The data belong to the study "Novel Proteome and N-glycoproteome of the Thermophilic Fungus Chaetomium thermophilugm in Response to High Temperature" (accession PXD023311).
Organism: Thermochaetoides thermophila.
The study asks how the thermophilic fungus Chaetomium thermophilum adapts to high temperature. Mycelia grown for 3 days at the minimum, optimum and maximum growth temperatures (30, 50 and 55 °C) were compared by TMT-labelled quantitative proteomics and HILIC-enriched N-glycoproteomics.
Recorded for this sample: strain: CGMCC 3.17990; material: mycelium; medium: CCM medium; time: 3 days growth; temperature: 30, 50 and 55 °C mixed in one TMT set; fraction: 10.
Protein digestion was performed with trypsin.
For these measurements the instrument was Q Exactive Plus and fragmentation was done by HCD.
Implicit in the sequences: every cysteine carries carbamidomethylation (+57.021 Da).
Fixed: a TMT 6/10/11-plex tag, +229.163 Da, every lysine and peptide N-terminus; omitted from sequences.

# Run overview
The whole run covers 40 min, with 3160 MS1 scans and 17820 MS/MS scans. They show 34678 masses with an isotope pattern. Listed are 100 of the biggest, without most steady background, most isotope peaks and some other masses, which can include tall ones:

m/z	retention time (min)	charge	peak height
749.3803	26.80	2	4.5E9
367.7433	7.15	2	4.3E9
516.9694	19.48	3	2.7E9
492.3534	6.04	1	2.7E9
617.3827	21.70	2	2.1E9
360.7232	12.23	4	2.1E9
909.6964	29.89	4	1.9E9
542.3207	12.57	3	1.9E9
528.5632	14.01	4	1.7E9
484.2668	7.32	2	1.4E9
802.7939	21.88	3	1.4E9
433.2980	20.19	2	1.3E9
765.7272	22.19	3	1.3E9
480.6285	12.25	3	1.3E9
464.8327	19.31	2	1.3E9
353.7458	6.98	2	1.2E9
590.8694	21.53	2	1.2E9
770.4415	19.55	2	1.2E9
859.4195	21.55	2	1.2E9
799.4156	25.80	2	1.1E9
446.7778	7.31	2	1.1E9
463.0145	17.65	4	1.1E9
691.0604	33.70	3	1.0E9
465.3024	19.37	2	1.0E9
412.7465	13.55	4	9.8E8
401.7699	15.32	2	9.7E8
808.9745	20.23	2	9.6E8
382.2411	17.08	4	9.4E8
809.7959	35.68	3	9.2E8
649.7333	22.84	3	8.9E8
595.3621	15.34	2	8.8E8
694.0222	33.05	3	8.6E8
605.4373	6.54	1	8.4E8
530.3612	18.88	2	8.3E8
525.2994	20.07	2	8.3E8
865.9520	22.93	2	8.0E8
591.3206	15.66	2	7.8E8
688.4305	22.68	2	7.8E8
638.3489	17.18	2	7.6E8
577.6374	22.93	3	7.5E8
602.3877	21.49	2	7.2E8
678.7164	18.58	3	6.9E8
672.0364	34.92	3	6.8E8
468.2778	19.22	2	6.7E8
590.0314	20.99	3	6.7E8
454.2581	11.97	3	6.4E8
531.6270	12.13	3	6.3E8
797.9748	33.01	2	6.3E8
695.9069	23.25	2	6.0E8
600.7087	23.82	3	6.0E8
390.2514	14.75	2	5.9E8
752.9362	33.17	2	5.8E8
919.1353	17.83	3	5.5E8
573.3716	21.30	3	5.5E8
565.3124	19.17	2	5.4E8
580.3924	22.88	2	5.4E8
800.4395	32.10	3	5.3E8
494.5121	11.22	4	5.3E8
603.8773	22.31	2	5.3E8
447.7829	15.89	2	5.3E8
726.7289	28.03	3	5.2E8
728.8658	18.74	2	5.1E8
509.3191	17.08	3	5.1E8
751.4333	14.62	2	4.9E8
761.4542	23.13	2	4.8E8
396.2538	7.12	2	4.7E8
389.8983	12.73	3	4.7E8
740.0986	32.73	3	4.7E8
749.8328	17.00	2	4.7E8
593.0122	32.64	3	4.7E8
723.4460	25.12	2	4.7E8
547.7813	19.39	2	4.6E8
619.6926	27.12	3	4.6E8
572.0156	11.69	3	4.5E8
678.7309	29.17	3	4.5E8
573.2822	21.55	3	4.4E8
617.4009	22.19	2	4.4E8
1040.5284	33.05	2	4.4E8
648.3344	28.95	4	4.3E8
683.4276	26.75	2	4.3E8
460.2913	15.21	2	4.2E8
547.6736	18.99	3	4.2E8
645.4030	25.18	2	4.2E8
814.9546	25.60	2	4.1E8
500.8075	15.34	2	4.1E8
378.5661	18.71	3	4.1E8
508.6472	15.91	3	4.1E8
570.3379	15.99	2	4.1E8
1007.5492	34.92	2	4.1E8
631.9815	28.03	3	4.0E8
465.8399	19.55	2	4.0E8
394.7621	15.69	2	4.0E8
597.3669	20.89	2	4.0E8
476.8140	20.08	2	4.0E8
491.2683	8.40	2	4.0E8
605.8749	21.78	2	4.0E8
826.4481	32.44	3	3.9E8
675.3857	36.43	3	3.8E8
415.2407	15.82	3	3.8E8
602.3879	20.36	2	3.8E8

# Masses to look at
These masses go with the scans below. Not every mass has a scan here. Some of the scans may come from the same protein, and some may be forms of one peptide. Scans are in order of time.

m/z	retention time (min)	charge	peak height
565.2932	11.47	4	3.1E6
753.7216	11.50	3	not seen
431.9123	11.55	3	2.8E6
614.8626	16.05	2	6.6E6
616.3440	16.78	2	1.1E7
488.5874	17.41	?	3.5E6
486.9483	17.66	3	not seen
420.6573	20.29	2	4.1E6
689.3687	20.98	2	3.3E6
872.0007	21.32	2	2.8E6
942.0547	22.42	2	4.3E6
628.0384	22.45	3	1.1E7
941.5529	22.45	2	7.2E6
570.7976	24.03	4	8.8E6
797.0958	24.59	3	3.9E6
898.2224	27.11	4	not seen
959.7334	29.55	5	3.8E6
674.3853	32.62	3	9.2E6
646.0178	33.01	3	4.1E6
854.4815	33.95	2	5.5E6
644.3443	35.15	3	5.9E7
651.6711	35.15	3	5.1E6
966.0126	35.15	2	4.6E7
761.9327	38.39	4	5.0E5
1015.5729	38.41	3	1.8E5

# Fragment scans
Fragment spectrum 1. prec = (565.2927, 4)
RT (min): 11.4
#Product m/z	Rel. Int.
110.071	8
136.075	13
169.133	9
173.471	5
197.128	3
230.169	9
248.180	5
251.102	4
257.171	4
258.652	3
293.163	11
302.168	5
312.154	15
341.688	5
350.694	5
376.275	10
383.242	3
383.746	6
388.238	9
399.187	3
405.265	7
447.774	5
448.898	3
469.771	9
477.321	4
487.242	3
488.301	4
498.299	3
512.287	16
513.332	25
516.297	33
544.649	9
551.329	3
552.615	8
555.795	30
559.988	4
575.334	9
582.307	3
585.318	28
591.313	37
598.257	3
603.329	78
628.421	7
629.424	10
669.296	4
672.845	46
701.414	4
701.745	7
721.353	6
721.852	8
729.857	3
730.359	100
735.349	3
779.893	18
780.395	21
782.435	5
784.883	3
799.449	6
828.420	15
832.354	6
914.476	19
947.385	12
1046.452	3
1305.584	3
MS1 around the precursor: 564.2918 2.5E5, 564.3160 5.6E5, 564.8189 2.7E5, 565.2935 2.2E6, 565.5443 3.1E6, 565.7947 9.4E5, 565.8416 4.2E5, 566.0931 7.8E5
Suggested sequence: SAQSPVDYAGDRGPDHK
Confidence in the match: high, 99%
Assigned peaks: {"imm(H)": 110.071, "imm(Y)": 136.075, "int(PV-CO)": 169.133, "int(PV)": 197.128, "cleaved tag": 230.169, "y2++": 257.171, "int(PVD)": 312.154, "y1": 376.275, "b2": 388.238, "int(SPVD)": 399.187, "y10+++": 448.898, "y6++": 469.771, "y11+++": 487.242, "a3": 488.301, "y2": 513.332, "b3": 516.297, "y13+++": 552.615, "y8++": 555.795, "a4": 575.334, "y9-H2O++": 582.307, "b4-H2O": 585.318, "y9++": 591.313, "b4": 603.329, "y10++": 672.845, "y11-H2O++": 721.353, "y11-H2O++ M+1": 721.852, "b12-H2O++": 729.857, "y11++": 730.359, "y12++": 779.893, "y12++ M+1": 780.395, "y5": 782.435, "b6": 799.449, "y13++": 828.420, "b7": 914.476}

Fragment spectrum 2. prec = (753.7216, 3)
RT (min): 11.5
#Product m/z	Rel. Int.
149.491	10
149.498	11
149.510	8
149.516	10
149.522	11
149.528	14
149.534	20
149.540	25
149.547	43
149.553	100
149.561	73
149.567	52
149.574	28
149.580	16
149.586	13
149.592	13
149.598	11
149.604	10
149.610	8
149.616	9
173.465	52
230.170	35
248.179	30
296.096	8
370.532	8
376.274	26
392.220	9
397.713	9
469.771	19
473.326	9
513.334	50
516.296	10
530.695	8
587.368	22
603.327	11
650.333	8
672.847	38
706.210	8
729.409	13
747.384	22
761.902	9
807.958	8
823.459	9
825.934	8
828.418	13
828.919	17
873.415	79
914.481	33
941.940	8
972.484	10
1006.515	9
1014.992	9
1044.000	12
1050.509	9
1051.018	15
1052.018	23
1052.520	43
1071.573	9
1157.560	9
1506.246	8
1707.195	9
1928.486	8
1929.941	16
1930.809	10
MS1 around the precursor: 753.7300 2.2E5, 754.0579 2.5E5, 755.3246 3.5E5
Suggested sequence: SAQSPVDYAGDRGPDHK at M+1
Confidence in the match: medium, 80%
Assigned peaks: {"cleaved tag": 230.170, "y1": 376.274, "y6++": 469.771, "y2": 513.334, "b3": 516.296, "b4": 603.327, "y10++": 672.847, "prec-H2O+++": 747.384, "y13++": 828.418, "y13++ M+1": 828.919, "b15++": 873.415, "b7": 914.481, "b16++": 941.940}

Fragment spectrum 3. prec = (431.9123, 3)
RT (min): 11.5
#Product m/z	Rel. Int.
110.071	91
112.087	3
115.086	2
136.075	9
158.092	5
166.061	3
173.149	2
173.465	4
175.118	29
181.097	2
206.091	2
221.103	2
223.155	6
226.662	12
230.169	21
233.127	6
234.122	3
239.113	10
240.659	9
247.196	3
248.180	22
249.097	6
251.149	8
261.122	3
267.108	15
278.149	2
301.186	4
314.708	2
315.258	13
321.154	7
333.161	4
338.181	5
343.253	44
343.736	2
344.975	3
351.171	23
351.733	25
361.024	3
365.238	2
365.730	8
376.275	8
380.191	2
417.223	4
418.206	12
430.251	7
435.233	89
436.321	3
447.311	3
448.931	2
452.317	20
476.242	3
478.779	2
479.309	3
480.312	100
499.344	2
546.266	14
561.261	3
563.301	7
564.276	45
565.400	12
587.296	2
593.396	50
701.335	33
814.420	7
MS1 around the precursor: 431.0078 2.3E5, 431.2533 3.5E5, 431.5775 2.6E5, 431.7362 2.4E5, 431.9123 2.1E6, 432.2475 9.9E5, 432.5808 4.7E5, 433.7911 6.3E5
Suggested sequence: LHLHEPYR
Confidence in the match: high, 99%
Assigned peaks: {"imm(H)": 110.071, "imm(R-NH3)": 112.087, "imm(Y)": 136.075, "y1-NH3": 158.092, "y1": 175.118, "int(HL-CO)": 223.155, "cleaved tag": 230.169, "int(PY-CO)": 233.127, "int(HE-CO)": 239.113, "b2++": 240.659, "int(HE-H2O)": 249.097, "int(HL)": 251.149, "int(PY)": 261.122, "int(HE)": 267.108, "a1": 315.258, "y2-NH3": 321.154, "y2": 338.181, "b1": 343.253, "y5++": 351.171, "b4++": 365.730, "int(LHE)": 380.191, "y3-H2O": 417.223, "y3-NH3": 418.206, "b5++": 430.251, "y3": 435.233, "a2": 452.317, "y7++": 476.242, "b6++": 478.779, "b2": 480.312, "y4-H2O": 546.266, "y4": 564.276, "a3": 565.400, "b3": 593.396, "y5": 701.335, "y6": 814.420}

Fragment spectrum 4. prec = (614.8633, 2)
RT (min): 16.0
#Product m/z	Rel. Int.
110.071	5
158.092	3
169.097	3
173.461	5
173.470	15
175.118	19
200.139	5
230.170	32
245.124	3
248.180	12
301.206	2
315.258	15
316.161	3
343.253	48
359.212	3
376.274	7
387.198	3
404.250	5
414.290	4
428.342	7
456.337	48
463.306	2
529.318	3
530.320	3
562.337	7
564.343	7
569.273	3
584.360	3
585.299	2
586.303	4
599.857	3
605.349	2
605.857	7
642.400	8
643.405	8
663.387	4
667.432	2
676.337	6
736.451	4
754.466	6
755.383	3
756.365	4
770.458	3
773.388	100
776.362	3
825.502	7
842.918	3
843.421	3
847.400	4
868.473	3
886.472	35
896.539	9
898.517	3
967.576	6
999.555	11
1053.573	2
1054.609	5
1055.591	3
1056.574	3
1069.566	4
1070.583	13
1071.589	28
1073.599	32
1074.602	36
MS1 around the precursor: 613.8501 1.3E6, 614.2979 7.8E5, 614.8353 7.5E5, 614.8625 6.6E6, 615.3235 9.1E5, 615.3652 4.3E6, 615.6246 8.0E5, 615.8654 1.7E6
Suggested sequence: LLPGGSAAASR
Confidence in the match: high, 99%
Assigned peaks: {"y1-NH3": 158.092, "y1": 175.118, "cleaved tag": 230.170, "y2-NH3": 245.124, "a1": 315.258, "y3-NH3": 316.161, "b1": 343.253, "y9++": 387.198, "a2": 428.342, "b2": 456.337, "prec-H2O++": 605.857, "b5": 667.432, "y8": 676.337, "b6-H2O": 736.451, "b6": 754.466, "y9-H2O": 755.383, "y9-NH3": 756.365, "y9": 773.388, "b7": 825.502, "y10": 886.472, "b8": 896.539, "b9": 967.576, "b10": 1054.609}

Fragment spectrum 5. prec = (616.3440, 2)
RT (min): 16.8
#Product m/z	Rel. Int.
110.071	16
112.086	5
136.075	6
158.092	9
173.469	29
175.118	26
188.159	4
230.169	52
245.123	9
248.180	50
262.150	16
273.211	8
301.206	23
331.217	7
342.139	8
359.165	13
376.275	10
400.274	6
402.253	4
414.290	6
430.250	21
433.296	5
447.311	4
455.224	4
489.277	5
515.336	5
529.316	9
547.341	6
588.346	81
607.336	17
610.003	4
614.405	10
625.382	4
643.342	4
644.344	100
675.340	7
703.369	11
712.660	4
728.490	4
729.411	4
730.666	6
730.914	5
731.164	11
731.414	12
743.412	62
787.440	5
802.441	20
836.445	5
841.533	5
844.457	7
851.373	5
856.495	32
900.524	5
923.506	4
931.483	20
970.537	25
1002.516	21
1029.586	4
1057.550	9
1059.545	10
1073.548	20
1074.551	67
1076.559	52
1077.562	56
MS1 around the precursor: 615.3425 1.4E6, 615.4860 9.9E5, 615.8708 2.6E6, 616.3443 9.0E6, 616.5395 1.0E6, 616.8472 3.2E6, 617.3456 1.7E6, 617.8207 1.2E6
Suggested sequence: AEVDVLNSR
Confidence in the match: high, 99%
Assigned peaks: {"imm(R-NH3)": 112.086, "y1-NH3": 158.092, "y1": 175.118, "cleaved tag": 230.169, "y2-NH3": 245.123, "y2": 262.150, "a1": 273.211, "b1": 301.206, "y3-NH3": 359.165, "a2": 402.253, "b2": 430.250, "y4": 489.277, "b3": 529.316, "y5": 588.346, "prec-H2O++": 607.336, "b4": 644.344, "y6": 703.369, "b5": 743.412, "y7": 802.441, "b6": 856.495, "y8": 931.483, "b7": 970.537}
Looks chimeric with: TIAVINASGR (2+, m/z 615.87): b3 515.336, b4 614.405, y8 787.440, b6 841.533, y9 900.524

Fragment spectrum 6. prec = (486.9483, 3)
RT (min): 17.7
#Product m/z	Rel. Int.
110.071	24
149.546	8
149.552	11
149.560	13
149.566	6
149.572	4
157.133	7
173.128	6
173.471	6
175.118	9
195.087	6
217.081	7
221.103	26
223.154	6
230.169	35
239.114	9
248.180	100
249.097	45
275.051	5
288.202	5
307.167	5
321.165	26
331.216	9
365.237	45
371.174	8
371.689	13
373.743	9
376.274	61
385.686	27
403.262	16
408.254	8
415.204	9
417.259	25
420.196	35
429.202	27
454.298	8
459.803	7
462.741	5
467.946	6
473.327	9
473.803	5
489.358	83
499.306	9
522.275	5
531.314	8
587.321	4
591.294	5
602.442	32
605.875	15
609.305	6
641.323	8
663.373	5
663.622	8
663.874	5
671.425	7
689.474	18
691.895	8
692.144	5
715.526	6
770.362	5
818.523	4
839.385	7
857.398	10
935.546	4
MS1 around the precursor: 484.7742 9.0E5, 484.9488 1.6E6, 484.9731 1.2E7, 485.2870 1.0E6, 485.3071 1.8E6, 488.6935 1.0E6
Suggested sequence: no reliable match

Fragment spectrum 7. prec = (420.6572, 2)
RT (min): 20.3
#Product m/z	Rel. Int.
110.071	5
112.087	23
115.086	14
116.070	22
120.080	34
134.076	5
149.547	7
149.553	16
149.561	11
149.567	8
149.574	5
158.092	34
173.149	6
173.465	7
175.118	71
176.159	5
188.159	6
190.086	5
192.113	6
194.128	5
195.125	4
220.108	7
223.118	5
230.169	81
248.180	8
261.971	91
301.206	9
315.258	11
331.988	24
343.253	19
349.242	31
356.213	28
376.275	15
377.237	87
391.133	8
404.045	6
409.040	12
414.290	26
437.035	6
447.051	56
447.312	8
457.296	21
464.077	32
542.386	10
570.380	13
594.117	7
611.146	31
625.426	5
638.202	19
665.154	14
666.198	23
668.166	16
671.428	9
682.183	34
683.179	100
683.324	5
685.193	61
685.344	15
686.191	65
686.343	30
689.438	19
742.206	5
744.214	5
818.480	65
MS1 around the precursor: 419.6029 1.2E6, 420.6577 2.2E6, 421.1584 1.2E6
Suggested sequence: no confident match

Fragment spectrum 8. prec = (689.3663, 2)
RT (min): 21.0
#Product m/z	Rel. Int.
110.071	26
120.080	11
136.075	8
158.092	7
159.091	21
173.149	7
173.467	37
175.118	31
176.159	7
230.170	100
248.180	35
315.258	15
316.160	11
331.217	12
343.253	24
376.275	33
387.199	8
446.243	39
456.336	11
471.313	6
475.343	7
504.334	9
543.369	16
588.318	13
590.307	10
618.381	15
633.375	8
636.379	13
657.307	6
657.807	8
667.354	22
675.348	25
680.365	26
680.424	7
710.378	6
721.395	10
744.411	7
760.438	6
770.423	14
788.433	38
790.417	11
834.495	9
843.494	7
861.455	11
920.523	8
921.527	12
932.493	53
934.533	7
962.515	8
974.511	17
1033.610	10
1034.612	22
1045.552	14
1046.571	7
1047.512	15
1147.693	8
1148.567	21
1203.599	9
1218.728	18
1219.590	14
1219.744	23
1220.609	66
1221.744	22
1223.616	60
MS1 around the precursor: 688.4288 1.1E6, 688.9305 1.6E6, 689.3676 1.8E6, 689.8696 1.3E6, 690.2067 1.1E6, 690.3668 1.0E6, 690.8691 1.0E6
Suggested sequence: TDAASIWATGR
Confidence in the match: high, 99%
Assigned peaks: {"y1-NH3": 158.092, "imm(W)": 159.091, "y1": 175.118, "cleaved tag": 230.170, "y3-NH3": 316.160, "b1": 331.217, "y4-NH3": 387.199, "b2": 446.243, "b4": 588.318, "y5": 590.307, "b5": 675.348, "prec-H2O++": 680.365, "a6": 760.438, "b6-H2O": 770.423, "b6": 788.433, "y7": 790.417, "y8": 861.455, "y9": 932.493, "b7": 974.511, "b8": 1045.552, "y10": 1047.512}

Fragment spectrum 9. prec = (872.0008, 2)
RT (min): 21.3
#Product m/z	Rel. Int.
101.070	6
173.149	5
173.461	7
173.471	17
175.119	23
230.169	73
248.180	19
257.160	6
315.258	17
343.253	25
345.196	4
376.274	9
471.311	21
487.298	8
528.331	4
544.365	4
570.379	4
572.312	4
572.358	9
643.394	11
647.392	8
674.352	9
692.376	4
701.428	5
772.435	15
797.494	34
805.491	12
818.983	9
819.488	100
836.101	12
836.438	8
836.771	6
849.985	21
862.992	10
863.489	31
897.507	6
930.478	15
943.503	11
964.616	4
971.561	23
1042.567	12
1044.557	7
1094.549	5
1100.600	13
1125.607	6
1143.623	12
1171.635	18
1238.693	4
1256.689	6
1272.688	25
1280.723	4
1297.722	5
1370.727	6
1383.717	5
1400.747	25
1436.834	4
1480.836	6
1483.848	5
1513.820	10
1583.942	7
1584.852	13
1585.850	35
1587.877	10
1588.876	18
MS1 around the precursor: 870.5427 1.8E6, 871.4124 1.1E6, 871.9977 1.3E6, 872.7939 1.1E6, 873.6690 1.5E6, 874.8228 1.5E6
Suggested sequence: LQTAEGNVTIGGVVR
Confidence in the match: high, 99%
Assigned peaks: {"imm(Q)": 101.070, "y1": 175.119, "cleaved tag": 230.169, "y2-NH3": 257.160, "a1": 315.258, "b1": 343.253, "b2": 471.311, "y5": 487.298, "a3": 544.365, "b3": 572.358, "b4": 643.394, "y7": 701.428, "b5": 772.435, "prec-H2O++": 862.992, "prec-NH3++": 863.489, "y9-NH3": 897.507, "b7": 943.503, "y10": 971.561, "b8": 1042.567, "y11": 1100.600, "b9-H2O": 1125.607, "b9": 1143.623, "y12": 1171.635, "b10-H2O": 1238.693, "b10": 1256.689, "y13": 1272.688, "b12": 1370.727, "y14-NH3": 1383.717, "y14": 1400.747}

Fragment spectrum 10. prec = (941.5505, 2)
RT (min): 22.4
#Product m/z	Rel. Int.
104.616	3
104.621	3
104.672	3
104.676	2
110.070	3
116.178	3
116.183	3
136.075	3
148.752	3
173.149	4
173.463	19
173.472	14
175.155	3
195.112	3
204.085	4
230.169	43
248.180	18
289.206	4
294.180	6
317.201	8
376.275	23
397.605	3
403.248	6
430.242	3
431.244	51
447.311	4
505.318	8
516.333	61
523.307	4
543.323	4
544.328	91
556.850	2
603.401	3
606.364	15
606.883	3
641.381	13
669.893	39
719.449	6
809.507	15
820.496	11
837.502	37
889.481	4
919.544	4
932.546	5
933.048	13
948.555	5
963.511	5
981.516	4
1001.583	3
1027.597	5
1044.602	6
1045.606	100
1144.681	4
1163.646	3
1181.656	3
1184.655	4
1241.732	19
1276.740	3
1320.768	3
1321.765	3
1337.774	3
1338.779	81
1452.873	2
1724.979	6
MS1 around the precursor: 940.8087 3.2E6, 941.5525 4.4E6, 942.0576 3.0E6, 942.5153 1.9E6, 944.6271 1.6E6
Suggested sequence: SNLPPVPQTLTEK
Confidence in the match: high, 99%
Assigned peaks: {"int(PP)": 195.112, "cleaved tag": 230.169, "a1": 289.206, "int(PPV)": 294.180, "b1": 317.201, "y1": 376.275, "a2": 403.248, "b2": 431.244, "y2": 505.318, "a3": 516.333, "y7++": 523.307, "b3": 544.328, "y3": 606.364, "b4": 641.381, "y10++": 669.893, "y4": 719.449, "a6": 809.507, "y5": 820.496, "b6": 837.502, "prec-H2O++": 932.546, "prec-NH3++": 933.048, "y6": 948.555, "y7-H2O": 1027.597, "b8-H2O": 1044.602, "y7": 1045.606, "y8": 1144.681, "y9": 1241.732, "b10": 1276.740, "y10-H2O": 1320.768, "y10-NH3": 1321.765, "y10": 1338.779}

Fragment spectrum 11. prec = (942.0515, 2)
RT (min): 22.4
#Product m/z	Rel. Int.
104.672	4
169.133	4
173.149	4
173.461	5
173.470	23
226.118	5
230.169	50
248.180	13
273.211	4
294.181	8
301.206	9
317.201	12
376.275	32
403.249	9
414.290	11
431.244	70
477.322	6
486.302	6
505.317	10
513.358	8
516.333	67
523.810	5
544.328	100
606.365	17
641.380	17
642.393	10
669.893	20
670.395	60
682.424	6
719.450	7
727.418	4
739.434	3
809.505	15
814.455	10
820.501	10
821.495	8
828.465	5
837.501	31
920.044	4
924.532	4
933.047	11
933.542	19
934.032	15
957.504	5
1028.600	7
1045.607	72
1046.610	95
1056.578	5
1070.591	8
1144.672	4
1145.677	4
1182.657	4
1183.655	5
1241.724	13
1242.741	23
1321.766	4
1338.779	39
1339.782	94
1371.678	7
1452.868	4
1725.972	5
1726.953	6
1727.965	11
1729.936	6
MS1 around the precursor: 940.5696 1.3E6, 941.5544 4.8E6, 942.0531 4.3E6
Suggested sequence: SNLPPVPQTLTEK at M+1
Confidence in the match: high, 99%
Assigned peaks: {"int(PQ)": 226.118, "cleaved tag": 230.169, "int(PPV)": 294.181, "b1": 317.201, "y1": 376.275, "a2": 403.249, "b2": 431.244, "y2": 505.317, "a3": 516.333, "b3": 544.328, "y3": 606.365, "b4": 641.380, "y10++": 669.893, "y10++ M+1": 670.395, "y4": 719.450, "a6": 809.505, "y5": 820.501, "b6": 837.501, "prec-NH3++": 933.047, "prec-NH3++ M+1": 933.542, "y7": 1045.607, "y7 M+1": 1046.610, "y8": 1144.672, "y8 M+1": 1145.677, "y9": 1241.724, "y10": 1338.779, "y10 M+1": 1339.782}

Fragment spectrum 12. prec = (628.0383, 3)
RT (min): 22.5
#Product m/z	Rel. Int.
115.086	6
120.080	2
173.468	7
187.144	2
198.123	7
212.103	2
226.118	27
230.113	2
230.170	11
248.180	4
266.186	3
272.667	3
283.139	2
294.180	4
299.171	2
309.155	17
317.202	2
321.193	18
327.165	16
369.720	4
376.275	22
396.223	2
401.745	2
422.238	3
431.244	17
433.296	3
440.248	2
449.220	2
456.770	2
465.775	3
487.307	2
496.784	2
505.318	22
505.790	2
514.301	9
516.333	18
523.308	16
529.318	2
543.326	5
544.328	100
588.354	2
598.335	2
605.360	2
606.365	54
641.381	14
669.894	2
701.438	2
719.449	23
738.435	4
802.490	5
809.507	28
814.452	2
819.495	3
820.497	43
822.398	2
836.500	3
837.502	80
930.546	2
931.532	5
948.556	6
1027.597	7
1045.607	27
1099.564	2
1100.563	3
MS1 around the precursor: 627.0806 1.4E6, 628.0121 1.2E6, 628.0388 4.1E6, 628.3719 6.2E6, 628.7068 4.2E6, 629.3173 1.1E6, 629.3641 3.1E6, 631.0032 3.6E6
The same neutral mass as scan 10, in a different charge state and at about the same time. Shared peaks include that scan's y2, y3, y4, y5, y6, y7, y7++ and y10++.
Suggested sequence: SNLPPVPQTLTEK
Confidence in the match: high, 99%
Assigned peaks: {"int(PQ-CO)": 198.123, "int(QT-H2O)": 212.103, "int(PQ)": 226.118, "int(QT)": 230.113, "cleaved tag": 230.170, "int(PPV)": 294.180, "int(PQT-H2O)": 309.155, "b1": 317.202, "int(PQT)": 327.165, "y1": 376.275, "y5-H2O++": 401.745, "int(NLPP)": 422.238, "b2": 431.244, "int(PQTL)": 440.248, "y6-H2O++": 465.775, "y2-H2O": 487.307, "y2": 505.318, "y7-H2O++": 514.301, "a3": 516.333, "y7++": 523.308, "b3": 544.328, "y3-H2O": 588.354, "y3": 606.365, "b4": 641.381, "y10++": 669.894, "y4-H2O": 701.438, "y4": 719.449, "b5": 738.435, "y5-H2O": 802.490, "a6": 809.507, "b6-H2O": 819.495, "y5": 820.497, "b6": 837.502, "y6-H2O": 930.546, "y6-NH3": 931.532, "y6": 948.556, "y7-H2O": 1027.597, "y7": 1045.607}

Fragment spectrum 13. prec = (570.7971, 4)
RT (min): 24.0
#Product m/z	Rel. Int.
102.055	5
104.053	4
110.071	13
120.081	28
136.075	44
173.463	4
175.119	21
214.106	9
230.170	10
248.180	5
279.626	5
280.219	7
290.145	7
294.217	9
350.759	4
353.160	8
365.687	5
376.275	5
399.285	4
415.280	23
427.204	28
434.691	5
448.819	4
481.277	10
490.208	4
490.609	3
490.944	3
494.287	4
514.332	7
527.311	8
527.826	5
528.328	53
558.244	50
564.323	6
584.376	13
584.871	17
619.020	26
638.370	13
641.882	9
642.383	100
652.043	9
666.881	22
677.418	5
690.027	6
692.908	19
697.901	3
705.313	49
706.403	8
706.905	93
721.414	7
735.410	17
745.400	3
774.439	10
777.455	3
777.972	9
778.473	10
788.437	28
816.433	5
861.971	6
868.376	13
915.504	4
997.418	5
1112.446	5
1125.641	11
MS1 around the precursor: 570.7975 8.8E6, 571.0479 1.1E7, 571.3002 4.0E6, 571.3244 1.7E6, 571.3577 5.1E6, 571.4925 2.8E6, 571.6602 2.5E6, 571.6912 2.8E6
Suggested sequence: IKEPELDEYFMHDR
Confidence in the match: high, 99%
Assigned peaks: {"imm(E)": 102.055, "imm(M)": 104.053, "imm(H)": 110.071, "imm(F)": 120.081, "imm(Y)": 136.075, "y1": 175.119, "y3++": 214.106, "cleaved tag": 230.170, "y4++": 279.626, "y2": 290.145, "b2++": 350.759, "y5++": 353.160, "b3++": 415.280, "y3": 427.204, "y6++": 434.691, "y7-H2O++": 490.208, "b5++": 528.328, "y4": 558.244, "b6++": 584.871, "b7++": 642.383, "b8-H2O++": 697.901, "y5": 705.313, "b8++": 706.905, "b9++": 788.437, "b10++": 861.971, "y6": 868.376, "y7": 997.418, "y8": 1112.446}
Looks chimeric with: KPIVAAEWIAR (3+, m/z 571.36): y6 745.400, y7 816.433, y8 915.504, y10 1125.641

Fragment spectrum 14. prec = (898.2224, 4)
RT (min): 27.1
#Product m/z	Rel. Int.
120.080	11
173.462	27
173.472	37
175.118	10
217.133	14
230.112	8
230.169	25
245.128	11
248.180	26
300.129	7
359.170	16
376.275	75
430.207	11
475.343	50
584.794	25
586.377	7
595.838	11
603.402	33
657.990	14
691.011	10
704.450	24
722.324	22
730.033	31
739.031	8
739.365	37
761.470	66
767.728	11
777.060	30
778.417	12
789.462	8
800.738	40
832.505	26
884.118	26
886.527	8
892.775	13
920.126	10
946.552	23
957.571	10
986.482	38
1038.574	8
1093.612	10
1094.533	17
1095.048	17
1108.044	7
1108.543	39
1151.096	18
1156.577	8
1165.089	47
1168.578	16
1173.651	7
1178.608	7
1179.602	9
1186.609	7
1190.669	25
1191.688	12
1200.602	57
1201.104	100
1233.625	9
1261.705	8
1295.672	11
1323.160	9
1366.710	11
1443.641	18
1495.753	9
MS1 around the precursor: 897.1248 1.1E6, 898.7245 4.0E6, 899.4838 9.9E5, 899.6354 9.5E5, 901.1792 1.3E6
Suggested sequence: RVEYEFDCN[Deamidated]GKNPFIAPFNAGTQVK
Confidence in the match: high, 98%
Assigned peaks: {"imm(F)": 120.080, "int(PF-CO)": 217.133, "int(TQ)": 230.112, "cleaved tag": 230.169, "int(PF)": 245.128, "int(NPF)": 359.170, "y1": 376.275, "int(APFN)": 430.207, "y2": 475.343, "b7++": 584.794, "y9++": 595.838, "y3": 603.402, "b12+++": 657.990, "y4": 704.450, "b9++": 722.324, "b14+++": 739.365, "y5": 761.470, "b15+++": 777.060, "b16+++": 800.738, "y6": 832.505, "b19+++": 920.126, "y7": 946.552, "b12++": 986.482, "y8": 1093.612, "b14++": 1108.543, "b15-NH3++": 1156.577, "b15++": 1165.089, "b7": 1168.578, "y9-NH3": 1173.651, "y9": 1190.669, "b16++": 1200.602, "b16++ M+1": 1201.104, "y10": 1261.705, "b9": 1443.641}

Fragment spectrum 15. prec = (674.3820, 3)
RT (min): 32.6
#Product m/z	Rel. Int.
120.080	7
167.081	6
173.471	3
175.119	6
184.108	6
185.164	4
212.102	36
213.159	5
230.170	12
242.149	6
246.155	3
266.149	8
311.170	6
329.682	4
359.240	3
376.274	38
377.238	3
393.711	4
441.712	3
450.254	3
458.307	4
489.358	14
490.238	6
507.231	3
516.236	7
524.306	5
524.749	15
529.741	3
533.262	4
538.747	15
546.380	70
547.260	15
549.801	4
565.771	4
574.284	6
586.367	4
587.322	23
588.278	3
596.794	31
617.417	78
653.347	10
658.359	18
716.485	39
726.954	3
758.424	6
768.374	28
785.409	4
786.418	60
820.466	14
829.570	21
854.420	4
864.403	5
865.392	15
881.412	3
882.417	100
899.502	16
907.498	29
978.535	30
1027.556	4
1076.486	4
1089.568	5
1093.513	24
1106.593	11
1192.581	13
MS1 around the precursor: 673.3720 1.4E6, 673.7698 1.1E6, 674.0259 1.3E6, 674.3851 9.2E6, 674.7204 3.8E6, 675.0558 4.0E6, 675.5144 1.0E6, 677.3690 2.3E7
Suggested sequence: FFEDNPNVLVAGIK
Confidence in the match: fairly high, 90%
Assigned peaks: {"imm(F)": 120.080, "int(NP-CO)": 184.108, "int(VL-CO)": 185.164, "int(NP)": 212.102, "int(VL)": 213.159, "cleaved tag": 230.170, "int(AGI)": 242.149, "int(PNV)": 311.170, "y1": 376.274, "b1": 377.238, "y2": 489.358, "b2": 524.306, "y3": 546.380, "y4": 617.417, "b3": 653.347, "y5": 716.485, "b4": 768.374, "y6": 829.570, "a5": 854.420, "b5-H2O": 864.403, "b5-NH3": 865.392, "b5": 882.417, "b7-NH3": 1076.486, "b7": 1093.513, "b8": 1192.581}

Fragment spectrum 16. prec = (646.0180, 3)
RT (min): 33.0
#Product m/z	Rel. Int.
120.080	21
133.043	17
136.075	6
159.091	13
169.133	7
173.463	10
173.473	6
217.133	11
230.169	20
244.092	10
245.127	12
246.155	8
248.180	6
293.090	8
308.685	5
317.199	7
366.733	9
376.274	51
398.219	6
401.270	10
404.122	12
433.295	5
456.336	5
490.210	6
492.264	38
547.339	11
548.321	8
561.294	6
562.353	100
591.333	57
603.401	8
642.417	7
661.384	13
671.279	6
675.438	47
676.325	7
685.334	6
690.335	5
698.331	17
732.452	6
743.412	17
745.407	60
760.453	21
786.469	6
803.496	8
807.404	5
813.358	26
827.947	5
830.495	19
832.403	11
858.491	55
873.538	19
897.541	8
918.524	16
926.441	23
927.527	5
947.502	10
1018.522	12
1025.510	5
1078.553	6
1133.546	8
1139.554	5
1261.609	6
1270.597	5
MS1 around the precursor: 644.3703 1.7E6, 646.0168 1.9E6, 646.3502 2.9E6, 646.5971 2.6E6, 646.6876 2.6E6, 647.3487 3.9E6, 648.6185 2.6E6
Suggested sequence: FDVPGLCN[Deamidated]QIWK
Confidence in the match: high, 99%
Assigned peaks: {"imm(F)": 120.080, "imm(C(cam))": 133.043, "imm(W)": 159.091, "cleaved tag": 230.169, "int(N[Deamidated]Q)": 244.092, "y1": 376.274, "int(CN[Deamidated]Q)": 404.122, "b2": 492.264, "y2": 562.353, "b3": 591.333, "int(PGLCN[Deamidated]Q)": 671.279, "y3": 675.438, "b5": 745.407, "y4-NH3": 786.469, "y4": 803.496, "a6": 830.495, "b6": 858.491, "y5": 918.524, "b7": 1018.522, "y6": 1078.553, "b8": 1133.546, "b9": 1261.609}

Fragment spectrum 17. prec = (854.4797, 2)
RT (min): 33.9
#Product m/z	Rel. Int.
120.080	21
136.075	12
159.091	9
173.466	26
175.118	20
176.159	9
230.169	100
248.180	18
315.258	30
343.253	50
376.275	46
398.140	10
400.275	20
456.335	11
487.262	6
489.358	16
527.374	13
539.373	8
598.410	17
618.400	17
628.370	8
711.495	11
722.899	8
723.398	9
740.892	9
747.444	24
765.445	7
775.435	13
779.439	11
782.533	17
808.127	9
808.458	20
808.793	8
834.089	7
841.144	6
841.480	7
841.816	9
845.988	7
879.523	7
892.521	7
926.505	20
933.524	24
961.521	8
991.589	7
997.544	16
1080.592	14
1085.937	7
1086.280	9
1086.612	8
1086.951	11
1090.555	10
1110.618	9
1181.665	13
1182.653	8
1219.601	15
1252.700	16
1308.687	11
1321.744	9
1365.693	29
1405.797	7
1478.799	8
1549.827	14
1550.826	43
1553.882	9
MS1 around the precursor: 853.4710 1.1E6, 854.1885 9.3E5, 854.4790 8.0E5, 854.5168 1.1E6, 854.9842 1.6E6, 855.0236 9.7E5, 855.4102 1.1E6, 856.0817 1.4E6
Suggested sequence: IGPMFWEEIK
Confidence in the match: high, 99%
Assigned peaks: {"imm(F)": 120.080, "imm(W)": 159.091, "cleaved tag": 230.169, "a1": 315.258, "b1": 343.253, "y1": 376.275, "b2": 400.275, "y2": 489.358, "y3": 618.400, "b4": 628.370, "y4": 747.444, "b5": 775.435, "y5": 933.524, "b6": 961.521, "y6": 1080.592, "b7": 1090.555, "b8": 1219.601, "y8": 1308.687, "y9": 1365.693}

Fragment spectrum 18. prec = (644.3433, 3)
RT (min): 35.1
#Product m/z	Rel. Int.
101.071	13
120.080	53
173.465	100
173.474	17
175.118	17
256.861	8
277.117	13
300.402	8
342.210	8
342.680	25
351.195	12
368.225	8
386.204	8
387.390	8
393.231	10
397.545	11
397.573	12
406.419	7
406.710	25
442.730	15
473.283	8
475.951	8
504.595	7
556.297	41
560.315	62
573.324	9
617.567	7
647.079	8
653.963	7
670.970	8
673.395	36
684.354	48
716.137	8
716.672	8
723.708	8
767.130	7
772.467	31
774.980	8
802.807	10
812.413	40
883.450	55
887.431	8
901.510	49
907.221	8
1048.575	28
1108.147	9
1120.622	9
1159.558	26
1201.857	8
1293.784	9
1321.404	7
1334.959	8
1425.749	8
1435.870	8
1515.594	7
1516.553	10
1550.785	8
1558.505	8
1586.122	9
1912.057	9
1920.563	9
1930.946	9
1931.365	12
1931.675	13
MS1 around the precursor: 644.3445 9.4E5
Suggested sequence: YYQQAFEVLSNALR
Confidence in the match: high, 99%
Assigned peaks: {"imm(Q)": 101.071, "imm(F)": 120.080, "y1": 175.118, "int(FE)": 277.117, "y3-NH3": 342.210, "int(LSNA)": 386.204, "b1": 393.231, "y4": 473.283, "b2": 556.297, "y5": 560.315, "y6": 673.395, "b3": 684.354, "y7": 772.467, "b4": 812.413, "b5": 883.450, "y8": 901.510, "y9": 1048.575, "b7": 1159.558}

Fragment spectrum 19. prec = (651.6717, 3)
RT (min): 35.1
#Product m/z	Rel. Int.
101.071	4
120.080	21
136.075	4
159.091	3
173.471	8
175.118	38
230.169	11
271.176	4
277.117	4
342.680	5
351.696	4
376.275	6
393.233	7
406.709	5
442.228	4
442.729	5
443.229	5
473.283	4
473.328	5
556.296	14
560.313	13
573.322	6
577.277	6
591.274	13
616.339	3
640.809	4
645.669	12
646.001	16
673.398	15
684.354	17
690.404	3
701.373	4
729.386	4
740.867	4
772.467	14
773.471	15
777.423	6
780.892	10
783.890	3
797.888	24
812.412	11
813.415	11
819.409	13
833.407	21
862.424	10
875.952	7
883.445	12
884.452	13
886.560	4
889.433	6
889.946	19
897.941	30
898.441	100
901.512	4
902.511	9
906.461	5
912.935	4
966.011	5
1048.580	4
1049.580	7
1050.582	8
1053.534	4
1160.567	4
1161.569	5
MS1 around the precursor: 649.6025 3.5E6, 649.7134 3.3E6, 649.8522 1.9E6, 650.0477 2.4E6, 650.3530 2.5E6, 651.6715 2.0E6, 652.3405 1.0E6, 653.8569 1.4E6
Relative to scan 18, the neutral mass is about 21.99 Da heavier. The peaks in common include that scan's b3, b4, b5, y1, y4, y5, y6 and y7.
Suggested sequence: YYQQAFEVLSNALR + a sodium ion in place of a proton (+21.982 Da) (site open)
Confidence in the match: fairly high, 90%
Assigned peaks: {"imm(Q)": 101.071, "imm(F)": 120.080, "imm(Y)": 136.075, "y1": 175.118, "cleaved tag": 230.169, "y2-NH3": 271.176, "b1": 393.233, "y4": 473.283, "b2": 556.296, "y5": 560.313, "prec-H2O+++": 645.669, "prec-NH3+++": 646.001, "y6": 673.398, "b3": 684.354, "y7": 772.467, "y13++": 780.892, "b4": 812.412, "b5": 883.445, "b5 M+1": 884.452, "y8-NH3": 906.461, "y9-NH3": 1053.534}

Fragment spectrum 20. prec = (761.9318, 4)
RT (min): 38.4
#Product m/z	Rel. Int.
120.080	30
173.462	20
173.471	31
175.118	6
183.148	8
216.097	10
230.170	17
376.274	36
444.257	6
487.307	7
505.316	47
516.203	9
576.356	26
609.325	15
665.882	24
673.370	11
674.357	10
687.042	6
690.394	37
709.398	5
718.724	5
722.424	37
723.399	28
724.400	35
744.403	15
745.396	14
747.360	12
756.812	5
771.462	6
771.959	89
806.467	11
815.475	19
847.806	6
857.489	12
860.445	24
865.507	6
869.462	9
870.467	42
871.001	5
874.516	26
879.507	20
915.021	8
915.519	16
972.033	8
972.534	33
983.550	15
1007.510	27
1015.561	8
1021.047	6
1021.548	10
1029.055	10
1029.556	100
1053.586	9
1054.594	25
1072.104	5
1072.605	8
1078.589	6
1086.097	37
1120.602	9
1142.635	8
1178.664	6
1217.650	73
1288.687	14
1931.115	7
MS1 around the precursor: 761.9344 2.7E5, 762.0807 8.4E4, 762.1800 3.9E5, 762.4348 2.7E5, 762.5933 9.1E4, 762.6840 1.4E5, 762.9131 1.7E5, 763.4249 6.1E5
Suggested sequence: SIEDALDKLVSQADNIIANAEK
Confidence in the match: high, 99%
Assigned peaks: {"int(SQ)": 216.097, "cleaved tag": 230.170, "y1": 376.274, "y2-H2O": 487.307, "y2": 505.316, "y3": 576.356, "b8++": 665.882, "y4-NH3": 673.370, "b4": 674.357, "y4": 690.394, "b9++": 722.424, "y5-NH3": 744.403, "b5": 745.396, "b10++": 771.959, "b11-H2O++": 806.467, "b11++": 815.475, "y6-NH3": 857.489, "y6": 874.516, "b12++": 879.507, "b13++": 915.021, "b13++ M+1": 915.519, "b14++": 972.534, "b15-NH3++": 1021.047, "b15-NH3++ M+1": 1021.548, "b15++": 1029.556, "b16++": 1086.097, "b17++": 1142.635}

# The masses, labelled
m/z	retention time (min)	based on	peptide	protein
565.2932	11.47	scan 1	SAQSPVDYAGDRGPDHK	alpha-1,3-glucan synthase (G0S3E0)
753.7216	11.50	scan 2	SAQSPVDYAGDRGPDHK at M+1 (uncertain)	alpha-1,3-glucan synthase (G0S3E0), if the peptide is right
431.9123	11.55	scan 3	LHLHEPYR	Trehalase (G0SE50)
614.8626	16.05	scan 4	LLPGGSAAASR	MIOS-like alpha-solenoid domain-containing protein (G0S5Z2)
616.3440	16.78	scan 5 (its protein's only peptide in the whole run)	AEVDVLNSR	Exocyst complex protein EXO70 (G0S641) (rests on one peptide)
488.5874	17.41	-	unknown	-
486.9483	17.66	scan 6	unknown	-
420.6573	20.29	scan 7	unknown	-
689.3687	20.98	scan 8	TDAASIWATGR	Homoaconitase, mitochondrial (G0SHD0)
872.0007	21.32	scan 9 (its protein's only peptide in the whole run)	LQTAEGNVTIGGVVR	Putative mitochondrial carnitine protein (G0S6R4) (rests on one peptide)
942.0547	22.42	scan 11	SNLPPVPQTLTEK at M+1	Homoaconitase, mitochondrial (G0SHD0)
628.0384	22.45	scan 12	SNLPPVPQTLTEK	Homoaconitase, mitochondrial (G0SHD0)
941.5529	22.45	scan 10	SNLPPVPQTLTEK	Homoaconitase, mitochondrial (G0SHD0)
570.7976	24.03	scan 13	IKEPELDEYFMHDR	Trehalase (G0SE50)
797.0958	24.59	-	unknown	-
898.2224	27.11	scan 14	RVEYEFDCN[Deamidated]GKNPFIAPFNAGTQVK	alpha-1,3-glucan synthase (G0S3E0)
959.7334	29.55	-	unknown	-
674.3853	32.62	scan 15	FFEDNPNVLVAGIK	MIOS-like alpha-solenoid domain-containing protein (G0S5Z2)
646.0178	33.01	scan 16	FDVPGLCN[Deamidated]QIWK	Cellobiose dehydrogenase-like protein (G0S434)
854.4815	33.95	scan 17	IGPMFWEEIK	Cellobiose dehydrogenase-like protein (G0S434)
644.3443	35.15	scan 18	YYQQAFEVLSNALR	Cellobiose dehydrogenase-like protein (G0S434)
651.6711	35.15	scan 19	YYQQAFEVLSNALR with a sodium ion in place of a proton (+21.982 Da) (unlocalised)	Cellobiose dehydrogenase-like protein (G0S434)
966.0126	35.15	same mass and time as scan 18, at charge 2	YYQQAFEVLSNALR	Cellobiose dehydrogenase-like protein (G0S434)
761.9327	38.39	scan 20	SIEDALDKLVSQADNIIANAEK	Homoaconitase, mitochondrial (G0SHD0)
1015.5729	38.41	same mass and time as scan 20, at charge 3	SIEDALDKLVSQADNIIANAEK	Homoaconitase, mitochondrial (G0SHD0)

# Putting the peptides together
- Scans 1 and 14: 2 peptides of alpha-1,3-glucan synthase (CTHT_0020670, G0S3E0, Chaetomium thermophilum). These scans cover residues 42-58 and 645-669 of its 2372 residues. Scan 2 may belong here too.
- Scans 3 and 13: 2 peptides of Trehalase (CTHT_0062430, G0SE50, Chaetomium thermophilum). These scans cover residues 74-81 and 452-465 of its 756 residues.
- Scans 4 and 15: 2 peptides of MIOS-like alpha-solenoid domain-containing protein (CTHT_0025440, G0S5Z2, Chaetomium thermophilum). These scans cover residues 171-184 and 955-965 of its 1022 residues.
- Scans 8, 10, 11, 12 and 20: 3 peptides of Homoaconitase, mitochondrial (CTHT_0069590, G0SHD0, Chaetomium thermophilum). These scans cover residues 74-86, 221-231 and 556-577 of its 791 residues.
- Scans 16, 17, 18 and 19: 3 peptides of Cellobiose dehydrogenase-like protein (CTHT_0022390, G0S434, Chaetomium thermophilum). These scans cover residues 308-319, 393-406 and 601-610 of its 832 residues.